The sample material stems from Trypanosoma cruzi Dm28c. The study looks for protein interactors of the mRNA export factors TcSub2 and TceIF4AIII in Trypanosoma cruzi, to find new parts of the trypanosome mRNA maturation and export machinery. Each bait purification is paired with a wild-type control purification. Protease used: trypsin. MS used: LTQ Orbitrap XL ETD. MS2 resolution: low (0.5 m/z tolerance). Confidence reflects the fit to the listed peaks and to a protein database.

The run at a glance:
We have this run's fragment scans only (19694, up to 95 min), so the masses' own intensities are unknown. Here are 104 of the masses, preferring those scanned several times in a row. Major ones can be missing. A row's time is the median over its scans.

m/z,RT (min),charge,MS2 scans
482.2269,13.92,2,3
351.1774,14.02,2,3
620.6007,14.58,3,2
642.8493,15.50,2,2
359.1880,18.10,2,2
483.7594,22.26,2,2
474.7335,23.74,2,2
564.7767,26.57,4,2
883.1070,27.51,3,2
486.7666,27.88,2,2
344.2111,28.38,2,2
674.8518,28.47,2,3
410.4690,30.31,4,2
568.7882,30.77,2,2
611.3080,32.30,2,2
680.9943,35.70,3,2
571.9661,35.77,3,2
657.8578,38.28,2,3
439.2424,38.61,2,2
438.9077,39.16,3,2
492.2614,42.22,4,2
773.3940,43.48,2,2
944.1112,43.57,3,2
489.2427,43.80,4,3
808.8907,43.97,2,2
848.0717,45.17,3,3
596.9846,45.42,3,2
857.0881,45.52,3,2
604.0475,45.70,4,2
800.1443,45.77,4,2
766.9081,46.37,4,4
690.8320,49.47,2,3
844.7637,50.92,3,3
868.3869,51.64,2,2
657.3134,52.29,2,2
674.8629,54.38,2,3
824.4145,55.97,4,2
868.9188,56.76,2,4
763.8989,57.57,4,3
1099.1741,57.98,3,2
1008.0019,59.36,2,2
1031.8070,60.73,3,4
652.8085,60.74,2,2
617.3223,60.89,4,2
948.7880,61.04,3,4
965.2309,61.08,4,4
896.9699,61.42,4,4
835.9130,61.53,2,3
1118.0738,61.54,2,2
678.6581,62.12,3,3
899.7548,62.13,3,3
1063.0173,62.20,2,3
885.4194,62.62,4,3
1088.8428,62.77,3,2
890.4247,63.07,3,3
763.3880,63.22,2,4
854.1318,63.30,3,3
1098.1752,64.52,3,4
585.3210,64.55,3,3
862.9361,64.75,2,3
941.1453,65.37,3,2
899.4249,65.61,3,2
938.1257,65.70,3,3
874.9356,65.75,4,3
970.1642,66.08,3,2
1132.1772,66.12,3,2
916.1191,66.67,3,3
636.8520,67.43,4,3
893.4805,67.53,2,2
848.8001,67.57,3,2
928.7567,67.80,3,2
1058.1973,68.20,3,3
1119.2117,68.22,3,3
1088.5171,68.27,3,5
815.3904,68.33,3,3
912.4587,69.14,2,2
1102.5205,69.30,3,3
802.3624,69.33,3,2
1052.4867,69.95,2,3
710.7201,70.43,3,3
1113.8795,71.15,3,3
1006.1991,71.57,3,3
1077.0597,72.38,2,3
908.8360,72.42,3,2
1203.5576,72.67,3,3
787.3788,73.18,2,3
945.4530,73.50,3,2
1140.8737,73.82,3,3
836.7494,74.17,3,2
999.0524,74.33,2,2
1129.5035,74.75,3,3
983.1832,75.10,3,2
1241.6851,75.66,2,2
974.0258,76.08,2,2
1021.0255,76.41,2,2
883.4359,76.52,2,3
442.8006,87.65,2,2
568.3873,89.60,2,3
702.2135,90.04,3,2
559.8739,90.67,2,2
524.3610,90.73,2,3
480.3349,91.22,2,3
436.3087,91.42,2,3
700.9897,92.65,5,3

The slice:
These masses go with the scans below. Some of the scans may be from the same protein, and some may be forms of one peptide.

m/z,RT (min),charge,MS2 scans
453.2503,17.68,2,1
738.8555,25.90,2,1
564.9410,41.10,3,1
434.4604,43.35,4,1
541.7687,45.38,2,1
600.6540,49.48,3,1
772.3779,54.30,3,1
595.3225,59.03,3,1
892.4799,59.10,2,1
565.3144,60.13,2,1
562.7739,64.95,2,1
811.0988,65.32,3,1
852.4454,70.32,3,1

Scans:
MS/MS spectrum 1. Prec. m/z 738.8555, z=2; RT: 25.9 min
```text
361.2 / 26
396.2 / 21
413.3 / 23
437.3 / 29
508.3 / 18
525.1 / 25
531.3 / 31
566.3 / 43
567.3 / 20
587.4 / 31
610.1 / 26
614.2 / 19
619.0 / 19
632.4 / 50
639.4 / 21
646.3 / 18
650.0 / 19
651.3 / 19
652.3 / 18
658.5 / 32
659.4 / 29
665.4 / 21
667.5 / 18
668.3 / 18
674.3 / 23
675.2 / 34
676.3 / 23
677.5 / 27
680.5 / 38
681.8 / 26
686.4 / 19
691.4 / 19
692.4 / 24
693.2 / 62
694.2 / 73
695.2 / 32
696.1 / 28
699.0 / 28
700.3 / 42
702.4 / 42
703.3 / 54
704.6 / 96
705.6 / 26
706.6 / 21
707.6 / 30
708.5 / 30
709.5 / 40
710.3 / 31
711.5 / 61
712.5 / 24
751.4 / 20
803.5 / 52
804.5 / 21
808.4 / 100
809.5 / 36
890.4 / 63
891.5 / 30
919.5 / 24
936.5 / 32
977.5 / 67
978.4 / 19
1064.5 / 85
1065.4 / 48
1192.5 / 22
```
Shortlist:
1. AAAAQSSSGNTGLGER | firm, 99%
Fragment assignments: 361.2: y(3) | 531.3: y(5) | 632.4: y(6) | 803.5: y(8) | 890.4: y(9) | 977.5: y(10) | 1064.5: y(11) | 1192.5: y(12) | 703.3: y(15)++ | 413.3: b(5) | 587.4: b(7) | 674.3: b(8) | 396.2: b(5)-NH3 | 646.3: a(8) | 804.5: y(8) isotope | 891.5: y(9) isotope | 978.4: y(10) isotope | 1065.4: y(11) isotope

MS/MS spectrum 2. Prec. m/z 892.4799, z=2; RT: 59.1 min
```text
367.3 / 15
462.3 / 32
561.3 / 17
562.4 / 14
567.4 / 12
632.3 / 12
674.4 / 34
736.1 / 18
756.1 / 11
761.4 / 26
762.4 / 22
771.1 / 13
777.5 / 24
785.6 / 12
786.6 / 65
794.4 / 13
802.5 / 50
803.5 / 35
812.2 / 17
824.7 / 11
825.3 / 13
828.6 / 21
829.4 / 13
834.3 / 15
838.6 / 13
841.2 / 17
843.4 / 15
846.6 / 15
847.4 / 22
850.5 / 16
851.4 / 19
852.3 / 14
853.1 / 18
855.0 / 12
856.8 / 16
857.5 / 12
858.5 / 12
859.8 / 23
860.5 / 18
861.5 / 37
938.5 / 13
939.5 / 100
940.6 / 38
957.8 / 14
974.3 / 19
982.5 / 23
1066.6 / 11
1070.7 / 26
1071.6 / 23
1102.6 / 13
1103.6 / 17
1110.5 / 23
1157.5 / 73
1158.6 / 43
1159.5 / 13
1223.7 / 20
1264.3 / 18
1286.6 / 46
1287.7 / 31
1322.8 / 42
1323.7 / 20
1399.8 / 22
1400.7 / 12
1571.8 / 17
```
Shortlist:
1. LVTALESMHQLVTWR | firm, 99%
Fragment assignments: 462.3: y(3) | 561.3: y(4) | 674.4: y(5) | 802.5: y(6) | 939.5: y(7) | 1070.7: y(8) | 1157.5: y(9) | 1286.6: y(10) | 1399.8: y(11) | 736.1: y(12)++ | 1571.8: y(13) | 786.6: y(13)++ | 982.5: b(9) | 1110.5: b(10) | 1223.7: b(11) | 1322.8: b(12) | 785.6: y(6)-NH3 | 367.3: b(4)-H2O | 940.6: y(7) isotope | 1158.6: y(9) isotope | 1287.7: y(10) isotope | 1323.7: b(12) isotope | 1400.7: y(11) isotope

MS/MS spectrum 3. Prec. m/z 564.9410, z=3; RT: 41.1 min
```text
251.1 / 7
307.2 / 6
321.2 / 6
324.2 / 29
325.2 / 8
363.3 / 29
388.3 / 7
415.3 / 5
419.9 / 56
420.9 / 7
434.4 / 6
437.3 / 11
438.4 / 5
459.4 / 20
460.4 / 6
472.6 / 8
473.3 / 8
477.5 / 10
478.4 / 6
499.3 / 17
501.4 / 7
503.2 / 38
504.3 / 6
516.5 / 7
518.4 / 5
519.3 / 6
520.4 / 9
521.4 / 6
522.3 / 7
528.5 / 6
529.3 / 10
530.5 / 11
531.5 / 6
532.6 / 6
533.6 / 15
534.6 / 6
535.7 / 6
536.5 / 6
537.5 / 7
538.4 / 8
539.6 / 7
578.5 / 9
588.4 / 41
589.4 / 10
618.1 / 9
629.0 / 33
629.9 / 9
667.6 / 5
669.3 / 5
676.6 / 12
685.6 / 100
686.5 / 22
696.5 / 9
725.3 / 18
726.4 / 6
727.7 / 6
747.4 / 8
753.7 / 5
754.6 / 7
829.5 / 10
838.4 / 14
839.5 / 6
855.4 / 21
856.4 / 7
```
Shortlist:
1. WHLTSDDIHEAVNR | firm, 99%
Fragment assignments: 388.3: y(3) | 459.4: y(4) | 588.4: y(5) | 725.3: y(6) | 838.4: y(7) | 477.5: y(8)++ | 578.5: y(10)++ | 629.0: y(11)++ | 685.6: y(12)++ | 503.2: y(13)+++ | 324.2: b(2) | 437.3: b(3) | 538.4: b(4) | 855.4: b(7) | 618.1: b(10)++ | 419.9: y(7)++ or y(11)+++ | 460.4: y(4) isotope | 589.4: y(5) isotope | 726.4: y(6) isotope | 839.5: y(7) isotope | 856.4: b(7) isotope

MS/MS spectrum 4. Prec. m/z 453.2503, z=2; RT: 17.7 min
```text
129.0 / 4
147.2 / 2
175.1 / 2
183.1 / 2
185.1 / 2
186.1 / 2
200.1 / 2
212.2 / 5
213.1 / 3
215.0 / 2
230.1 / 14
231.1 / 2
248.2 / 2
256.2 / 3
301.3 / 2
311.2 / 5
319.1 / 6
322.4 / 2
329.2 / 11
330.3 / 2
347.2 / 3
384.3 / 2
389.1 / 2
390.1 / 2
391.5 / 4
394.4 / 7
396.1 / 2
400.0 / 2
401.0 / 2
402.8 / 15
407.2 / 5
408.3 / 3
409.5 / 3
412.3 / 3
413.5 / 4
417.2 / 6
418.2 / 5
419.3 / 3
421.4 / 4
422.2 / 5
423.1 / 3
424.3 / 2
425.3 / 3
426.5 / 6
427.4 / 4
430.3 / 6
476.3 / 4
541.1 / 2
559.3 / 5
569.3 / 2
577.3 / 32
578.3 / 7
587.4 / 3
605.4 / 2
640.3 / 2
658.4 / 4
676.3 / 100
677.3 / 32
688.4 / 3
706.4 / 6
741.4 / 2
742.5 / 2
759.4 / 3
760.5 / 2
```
Shortlist:
1. TKVEEATK | firm, 99%
Fragment assignments: 147.2: y(1) | 248.2: y(2) | 577.3: y(5) | 676.3: y(6) | 402.8: y(7)++ | 230.1: b(2) | 329.2: b(3) | 759.4: b(7) | 212.2: b(2)-H2O | 311.2: b(3)-H2O | 640.3: b(6)-H2O | 578.3: y(5) isotope | 677.3: y(6) isotope

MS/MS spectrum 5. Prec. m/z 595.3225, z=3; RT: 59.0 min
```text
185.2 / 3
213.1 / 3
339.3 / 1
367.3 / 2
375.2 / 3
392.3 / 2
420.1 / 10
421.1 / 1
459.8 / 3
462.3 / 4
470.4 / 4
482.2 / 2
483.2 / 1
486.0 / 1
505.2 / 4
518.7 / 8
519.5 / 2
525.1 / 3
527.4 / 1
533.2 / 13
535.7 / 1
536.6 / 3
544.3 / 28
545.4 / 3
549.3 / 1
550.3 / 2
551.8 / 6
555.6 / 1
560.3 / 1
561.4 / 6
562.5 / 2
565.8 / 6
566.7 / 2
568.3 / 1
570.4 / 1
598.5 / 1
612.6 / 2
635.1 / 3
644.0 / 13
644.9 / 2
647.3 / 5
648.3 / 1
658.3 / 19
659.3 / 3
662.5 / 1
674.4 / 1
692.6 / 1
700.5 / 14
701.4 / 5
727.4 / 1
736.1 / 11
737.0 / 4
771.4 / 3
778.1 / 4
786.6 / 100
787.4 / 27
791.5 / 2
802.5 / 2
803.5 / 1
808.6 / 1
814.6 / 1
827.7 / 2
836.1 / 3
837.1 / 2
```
The same neutral mass as scan 2, in a different charge state and at about the same time. Shared peaks include scan 2's y(3), y(4), y(6), y(12)++ and y(13)++.
Shortlist:
1. LVTALESMHQLVTWR | firm, 99%
Fragment assignments: 462.3: y(3) | 561.4: y(4) | 802.5: y(6) | 644.0: y(10)++ | 700.5: y(11)++ | 736.1: y(12)++ | 786.6: y(13)++ | 836.1: y(14)++ | 213.1: b(2) | 544.3: y(4)-NH3 | 185.2: a(2) | 545.4: y(4)-NH3 isotope | 562.5: y(4) isotope | 803.5: y(6) isotope

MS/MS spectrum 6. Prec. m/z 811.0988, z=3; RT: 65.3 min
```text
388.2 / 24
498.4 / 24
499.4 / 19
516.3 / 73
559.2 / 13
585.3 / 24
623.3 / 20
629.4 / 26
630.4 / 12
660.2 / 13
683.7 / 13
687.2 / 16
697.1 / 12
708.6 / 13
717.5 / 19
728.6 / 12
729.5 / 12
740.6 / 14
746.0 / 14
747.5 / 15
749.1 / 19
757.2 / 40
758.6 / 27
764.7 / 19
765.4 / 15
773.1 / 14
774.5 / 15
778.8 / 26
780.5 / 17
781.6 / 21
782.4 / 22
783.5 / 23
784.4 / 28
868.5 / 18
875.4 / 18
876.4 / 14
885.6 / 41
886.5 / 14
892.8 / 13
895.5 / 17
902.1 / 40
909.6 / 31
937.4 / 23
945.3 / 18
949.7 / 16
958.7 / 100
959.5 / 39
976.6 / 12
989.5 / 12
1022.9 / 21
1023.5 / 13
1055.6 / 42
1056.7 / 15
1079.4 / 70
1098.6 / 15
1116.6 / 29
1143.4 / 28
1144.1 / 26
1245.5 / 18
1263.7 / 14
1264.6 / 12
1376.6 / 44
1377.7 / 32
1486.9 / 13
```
Shortlist:
1. AAADETQISQTFIGLQQLQLQK | firm, 99%
Fragment assignments: 388.2: y(3) | 516.3: y(4) | 629.4: y(5) | 885.6: y(7) | 1055.6: y(9) | 773.1: y(13)++ | 559.2: b(6) | 687.2: b(7) | 1116.6: b(11) | 1263.7: b(12) | 1376.6: b(13) | 717.5: b(14)++ | 902.1: b(17)++ | 958.7: b(18)++ | 1079.4: b(20)++ | 1143.4: b(21)++ | 868.5: y(7)-NH3 | 782.4: b(8)-H2O | 1245.5: b(12)-H2O | 623.3: b(12)-H2O++ | 949.7: b(18)-H2O++ | 630.4: y(5) isotope | 886.5: y(7) isotope | 1056.7: y(9) isotope | 1264.6: b(12) isotope | 1377.7: b(13) isotope

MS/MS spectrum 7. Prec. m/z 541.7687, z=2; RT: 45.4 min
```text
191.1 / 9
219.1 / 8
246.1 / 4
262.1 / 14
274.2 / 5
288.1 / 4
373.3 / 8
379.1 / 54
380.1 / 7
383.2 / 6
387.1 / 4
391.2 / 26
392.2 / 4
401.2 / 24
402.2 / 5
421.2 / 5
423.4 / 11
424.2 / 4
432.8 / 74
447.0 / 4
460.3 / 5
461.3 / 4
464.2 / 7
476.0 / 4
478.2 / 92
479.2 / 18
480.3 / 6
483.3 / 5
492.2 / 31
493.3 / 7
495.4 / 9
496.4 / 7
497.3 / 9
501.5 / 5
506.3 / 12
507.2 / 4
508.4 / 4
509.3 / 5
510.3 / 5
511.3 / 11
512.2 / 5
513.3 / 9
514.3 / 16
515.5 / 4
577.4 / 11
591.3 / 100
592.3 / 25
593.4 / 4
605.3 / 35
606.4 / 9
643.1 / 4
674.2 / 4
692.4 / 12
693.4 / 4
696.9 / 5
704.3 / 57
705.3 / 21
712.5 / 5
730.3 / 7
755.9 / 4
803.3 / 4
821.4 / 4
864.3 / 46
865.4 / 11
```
Shortlist:
1. AFC[+57.0215]IISESR | firm, 99%
Fragment assignments: 262.1: y(2) | 391.2: y(3) | 478.2: y(4) | 591.3: y(5) | 704.3: y(6) | 864.3: y(7) | 432.8: y(7)++ | 506.3: y(8)++ | 219.1: b(2) | 379.1: b(3) | 492.2: b(4) | 605.3: b(5) | 692.4: b(6) | 821.4: b(7) | 460.3: y(4)-H2O | 497.3: y(8)-H2O++ | 674.2: b(6)-H2O | 803.3: b(7)-H2O | 191.1: a(2) | 464.2: a(4) | 380.1: b(3) isotope | 392.2: y(3) isotope | 479.2: y(4) isotope | 493.3: b(4) isotope | 592.3: y(5) isotope | 606.4: b(5) isotope | 693.4: b(6) isotope | 705.3: y(6) isotope | 865.4: y(7) isotope

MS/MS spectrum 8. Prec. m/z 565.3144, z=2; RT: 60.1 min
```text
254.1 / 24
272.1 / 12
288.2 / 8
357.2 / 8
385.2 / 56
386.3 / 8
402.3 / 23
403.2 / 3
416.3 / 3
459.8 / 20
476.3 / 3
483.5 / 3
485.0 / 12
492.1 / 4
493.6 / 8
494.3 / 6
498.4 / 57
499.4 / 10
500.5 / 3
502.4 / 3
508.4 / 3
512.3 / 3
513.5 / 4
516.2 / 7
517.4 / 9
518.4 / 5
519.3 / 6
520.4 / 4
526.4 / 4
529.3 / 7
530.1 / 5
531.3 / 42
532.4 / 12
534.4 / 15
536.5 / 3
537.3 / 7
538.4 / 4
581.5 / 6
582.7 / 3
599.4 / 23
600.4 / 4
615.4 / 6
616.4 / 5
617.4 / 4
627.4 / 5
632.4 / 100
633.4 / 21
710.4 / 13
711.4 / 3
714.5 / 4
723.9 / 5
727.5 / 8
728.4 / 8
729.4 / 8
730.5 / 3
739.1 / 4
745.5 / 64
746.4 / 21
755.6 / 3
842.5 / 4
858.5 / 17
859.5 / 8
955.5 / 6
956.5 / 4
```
Shortlist:
1. [+42.0106]-TQIITENLR | firm, 99%
Fragment assignments: 288.2: y(2) | 402.3: y(3) | 531.3: y(4) | 632.4: y(5) | 745.5: y(6) | 858.5: y(7) | 272.1: b(2) | 385.2: b(3) | 498.4: b(4) | 599.4: b(5) | 842.5: b(7) | 955.5: b(8) | 615.4: y(5)-NH3 | 727.5: y(6)-H2O | 485.0: y(8)-H2O++ | 254.1: b(2)-H2O | 710.4: b(6)-H2O | 357.2: a(3) | 386.3: b(3) isotope | 403.2: y(3) isotope | 499.4: b(4) isotope | 532.4: y(4) isotope | 600.4: b(5) isotope | 633.4: y(5) isotope | 746.4: y(6) isotope | 859.5: y(7) isotope | 956.5: b(8) isotope

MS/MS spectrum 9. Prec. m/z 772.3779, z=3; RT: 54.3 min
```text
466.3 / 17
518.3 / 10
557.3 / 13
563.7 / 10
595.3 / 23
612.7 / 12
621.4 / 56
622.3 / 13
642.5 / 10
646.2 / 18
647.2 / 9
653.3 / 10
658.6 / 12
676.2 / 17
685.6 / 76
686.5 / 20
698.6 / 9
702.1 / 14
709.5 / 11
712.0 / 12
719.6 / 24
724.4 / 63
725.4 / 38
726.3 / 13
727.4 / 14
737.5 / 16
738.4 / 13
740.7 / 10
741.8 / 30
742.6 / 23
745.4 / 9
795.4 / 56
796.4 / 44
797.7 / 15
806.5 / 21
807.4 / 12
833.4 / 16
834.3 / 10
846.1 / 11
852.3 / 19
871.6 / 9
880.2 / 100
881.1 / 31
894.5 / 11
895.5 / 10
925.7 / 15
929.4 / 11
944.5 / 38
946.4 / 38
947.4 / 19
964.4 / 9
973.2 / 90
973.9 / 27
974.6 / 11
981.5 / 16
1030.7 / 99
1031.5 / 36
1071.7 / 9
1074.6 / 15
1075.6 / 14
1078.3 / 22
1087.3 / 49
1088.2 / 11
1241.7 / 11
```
Shortlist:
1. AALDGEFEIKPYSVAEEYQR | firm, 99%
Fragment assignments: 466.3: y(3) | 595.3: y(4) | 724.4: y(5) | 795.4: y(6) | 894.5: y(7) | 981.5: y(8) | 1241.7: y(10) | 621.4: y(10)++ | 685.6: y(11)++ | 741.8: y(12)++ | 806.5: y(13)++ | 880.2: y(14)++ | 944.5: y(15)++ | 973.2: y(16)++ | 1030.7: y(17)++ | 1087.3: y(18)++ | 557.3: b(6) | 833.4: b(8) | 946.4: b(9) | 1074.6: b(10) | 925.7: b(17)++ | 725.4: y(5) isotope | 834.3: b(8) isotope | 947.4: b(9) isotope

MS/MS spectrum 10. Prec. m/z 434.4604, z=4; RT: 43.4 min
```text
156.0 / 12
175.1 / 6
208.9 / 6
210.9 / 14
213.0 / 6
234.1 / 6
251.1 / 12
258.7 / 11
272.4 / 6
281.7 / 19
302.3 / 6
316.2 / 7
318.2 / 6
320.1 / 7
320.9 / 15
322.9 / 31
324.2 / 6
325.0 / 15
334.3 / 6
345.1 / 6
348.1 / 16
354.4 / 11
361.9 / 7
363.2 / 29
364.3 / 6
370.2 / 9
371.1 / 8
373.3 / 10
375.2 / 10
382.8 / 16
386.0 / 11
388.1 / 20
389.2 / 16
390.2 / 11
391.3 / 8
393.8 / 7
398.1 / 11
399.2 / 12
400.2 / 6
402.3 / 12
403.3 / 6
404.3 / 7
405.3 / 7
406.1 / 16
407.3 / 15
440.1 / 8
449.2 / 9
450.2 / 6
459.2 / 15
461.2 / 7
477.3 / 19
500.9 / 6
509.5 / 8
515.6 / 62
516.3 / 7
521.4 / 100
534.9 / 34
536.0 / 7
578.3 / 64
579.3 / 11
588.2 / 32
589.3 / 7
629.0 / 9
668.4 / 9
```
Against scan 3, the neutral mass is about 42.01 Da heavier. The peaks in common include scan 3's y(3), y(4), y(5), y(8)++, y(10)++ and y(11)++.
Shortlist:
1. [+42.0106]-WHLTSDDIHEAVNR | fair, 80%
Fragment assignments: 175.1: y(1) | 388.1: y(3) | 459.2: y(4) | 588.2: y(5) | 363.2: y(6)++ | 477.3: y(8)++ | 534.9: y(9)++ | 578.3: y(10)++ | 629.0: y(11)++ | 449.2: b(7)++ | 370.2: y(3)-H2O | 348.1: b(2)-H2O | 461.2: b(3)-H2O | 589.3: y(5) isotope

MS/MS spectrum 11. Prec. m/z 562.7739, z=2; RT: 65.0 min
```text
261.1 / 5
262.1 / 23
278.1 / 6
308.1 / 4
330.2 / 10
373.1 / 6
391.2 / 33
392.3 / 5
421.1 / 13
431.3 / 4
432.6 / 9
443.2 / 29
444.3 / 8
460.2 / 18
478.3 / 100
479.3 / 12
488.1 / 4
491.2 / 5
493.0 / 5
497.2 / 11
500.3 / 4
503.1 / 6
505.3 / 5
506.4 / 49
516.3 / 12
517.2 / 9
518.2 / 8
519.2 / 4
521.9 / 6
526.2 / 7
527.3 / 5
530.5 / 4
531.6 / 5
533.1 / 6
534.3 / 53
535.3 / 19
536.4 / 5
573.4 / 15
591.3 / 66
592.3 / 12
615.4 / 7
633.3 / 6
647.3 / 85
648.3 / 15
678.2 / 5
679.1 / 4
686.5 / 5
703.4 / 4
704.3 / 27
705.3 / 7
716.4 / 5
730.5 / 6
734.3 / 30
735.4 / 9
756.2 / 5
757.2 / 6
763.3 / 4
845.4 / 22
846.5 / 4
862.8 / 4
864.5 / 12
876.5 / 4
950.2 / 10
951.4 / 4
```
Compared with scan 7, this peptide measures about 42.01 Da heavier. Recurring here: that scan's y(2), y(3), y(4), y(5), y(6), y(7), y(7)++ and y(8)++. Moved by the same mass: scan 7's b(2) to 261.1, b(3) to 421.1, b(4) to 534.3, b(5) to 647.3, b(6) to 734.3.
Shortlist:
1. [+42.0106]-AFC[+57.0215]IISESR | firm, 99%
Fragment assignments: 262.1: y(2) | 391.2: y(3) | 478.3: y(4) | 591.3: y(5) | 704.3: y(6) | 864.5: y(7) | 432.6: y(7)++ | 506.4: y(8)++ | 261.1: b(2) | 421.1: b(3) | 534.3: b(4) | 647.3: b(5) | 734.3: b(6) | 373.1: y(3)-H2O | 460.2: y(4)-H2O | 573.4: y(5)-H2O | 497.2: y(8)-H2O++ | 716.4: b(6)-H2O | 845.4: b(7)-H2O | 392.3: y(3) isotope | 479.3: y(4) isotope | 535.3: b(4) isotope | 592.3: y(5) isotope | 648.3: b(5) isotope | 705.3: y(6) isotope | 735.4: b(6) isotope

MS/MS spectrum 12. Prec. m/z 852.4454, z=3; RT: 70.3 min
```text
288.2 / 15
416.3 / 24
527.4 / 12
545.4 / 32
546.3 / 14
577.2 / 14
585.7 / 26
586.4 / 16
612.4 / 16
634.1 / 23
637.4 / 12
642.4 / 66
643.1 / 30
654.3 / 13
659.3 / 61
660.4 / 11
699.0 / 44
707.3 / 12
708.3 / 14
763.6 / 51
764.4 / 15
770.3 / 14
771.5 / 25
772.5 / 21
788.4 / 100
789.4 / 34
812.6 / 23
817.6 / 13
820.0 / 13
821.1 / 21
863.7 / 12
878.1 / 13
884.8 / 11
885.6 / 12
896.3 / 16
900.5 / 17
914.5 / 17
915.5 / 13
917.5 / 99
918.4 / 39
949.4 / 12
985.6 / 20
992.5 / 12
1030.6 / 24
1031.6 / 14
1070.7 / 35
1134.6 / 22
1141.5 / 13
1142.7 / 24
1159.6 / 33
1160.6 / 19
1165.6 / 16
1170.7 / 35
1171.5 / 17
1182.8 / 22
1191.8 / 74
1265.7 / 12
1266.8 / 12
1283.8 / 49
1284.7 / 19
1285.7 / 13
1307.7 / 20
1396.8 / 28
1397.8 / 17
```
Shortlist:
1. LLTEESLQQQLIELEENEQLR | firm, 99%
Fragment assignments: 288.2: y(2) | 416.3: y(3) | 545.4: y(4) | 659.3: y(5) | 788.4: y(6) | 917.5: y(7) | 1030.6: y(8) | 1159.6: y(9) | 885.6: y(14)++ | 985.6: y(16)++ | 914.5: b(8) | 1170.7: b(10) | 1283.8: b(11) | 642.4: b(11)++ | 1396.8: b(12) | 699.0: b(12)++ | 763.6: b(13)++ | 820.0: b(14)++ | 884.8: b(15)++ | 1070.7: b(18)++ | 1134.6: b(19)++ | 527.4: y(4)-H2O | 900.5: y(7)-NH3 | 812.6: y(13)-H2O++ | 546.3: y(4) isotope | 660.4: y(5) isotope | 789.4: y(6) isotope | 918.4: y(7) isotope | 1031.6: y(8) isotope | 1160.6: y(9) isotope | 1171.5: b(10) isotope | 1284.7: b(11) isotope | 1397.8: b(12) isotope

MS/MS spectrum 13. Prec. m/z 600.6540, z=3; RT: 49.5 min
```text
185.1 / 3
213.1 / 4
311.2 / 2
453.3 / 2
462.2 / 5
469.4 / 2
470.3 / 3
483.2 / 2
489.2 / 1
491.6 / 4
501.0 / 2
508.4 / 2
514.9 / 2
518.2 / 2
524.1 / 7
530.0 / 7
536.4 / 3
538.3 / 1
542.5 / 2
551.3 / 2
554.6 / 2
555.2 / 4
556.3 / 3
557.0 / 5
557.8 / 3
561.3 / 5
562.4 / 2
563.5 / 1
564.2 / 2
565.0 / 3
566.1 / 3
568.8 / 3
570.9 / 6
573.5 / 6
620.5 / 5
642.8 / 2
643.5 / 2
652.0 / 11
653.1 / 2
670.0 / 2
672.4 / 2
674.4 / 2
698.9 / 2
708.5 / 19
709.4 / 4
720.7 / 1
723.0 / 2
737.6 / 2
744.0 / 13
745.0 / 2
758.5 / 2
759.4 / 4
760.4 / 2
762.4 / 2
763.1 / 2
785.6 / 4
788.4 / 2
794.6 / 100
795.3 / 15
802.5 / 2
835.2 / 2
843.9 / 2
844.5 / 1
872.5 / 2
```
Relative to scan 5, this peptide measures about 15.99 Da heavier. Recurring here: that scan's b(2), y(3) and y(4). Shifted by that mass, divided by the ion's charge: that scan's y(10)++ to 652.0, y(11)++ to 708.5, y(12)++ to 744.0, y(13)++ to 794.6, y(14)++ to 843.9.
Shortlist:
1. LVTALESM[+15.9949]HQLVTWR | firm, 99%
Fragment assignments: 462.2: y(3) | 561.3: y(4) | 674.4: y(5) | 652.0: y(10)++ | 708.5: y(11)++ | 744.0: y(12)++ | 794.6: y(13)++ | 843.9: y(14)++ | 213.1: b(2) | 620.5: b(11)++ | 670.0: b(12)++ | 185.1: a(2) | 562.4: y(4) isotope

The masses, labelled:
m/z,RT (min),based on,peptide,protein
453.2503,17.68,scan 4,TKVEEATK,Reticulon-like protein (A0A2V2VKK4)
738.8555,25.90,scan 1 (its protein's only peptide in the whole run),AAAAQSSSGNTGLGER,Amastin (V5AQB9) (rests on one peptide)
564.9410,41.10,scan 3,WHLTSDDIHEAVNR,Reticulon-like protein (A0A2V2VKK4)
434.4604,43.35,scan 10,[+42.0106]-WHLTSDDIHEAVNR (uncertain),"Reticulon-like protein (A0A2V2VKK4), if the peptide is right"
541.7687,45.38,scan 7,AFC[+57.0215]IISESR,Reticulon-like protein (A0A2V2VKK4)
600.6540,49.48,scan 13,LVTALESM[+15.9949]HQLVTWR,Reticulon-like protein (A0A2V2VKK4)
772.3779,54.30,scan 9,AALDGEFEIKPYSVAEEYQR,C3H1-type domain-containing protein (V5B944)
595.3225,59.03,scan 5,LVTALESMHQLVTWR,Reticulon-like protein (A0A2V2VKK4)
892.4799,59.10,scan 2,LVTALESMHQLVTWR,Reticulon-like protein (A0A2V2VKK4)
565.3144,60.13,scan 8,[+42.0106]-TQIITENLR,C3H1-type domain-containing protein (V5B944)
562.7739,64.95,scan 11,[+42.0106]-AFC[+57.0215]IISESR,Reticulon-like protein (A0A2V2VKK4)
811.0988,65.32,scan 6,AAADETQISQTFIGLQQLQLQK,C3H1-type domain-containing protein (V5B944)
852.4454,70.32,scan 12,LLTEESLQQQLIELEENEQLR,C3H1-type domain-containing protein (V5B944)

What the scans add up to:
- Scans 2, 3, 4, 5, 7, 11 and 13: 4 peptides of Reticulon-like protein (C3747_249g13, A0A2V2VKK4). These scans cover residues 2-10, 71-84, 93-107 and 176-183 of its 186 residues. Scan 10 may belong here too.
- Scans 6, 8, 9 and 12: 4 peptides of C3H1-type domain-containing protein (TCDM_11529, V5B944). These scans cover residues 2-10, 47-68, 76-95 and 112-132 of its 315 residues.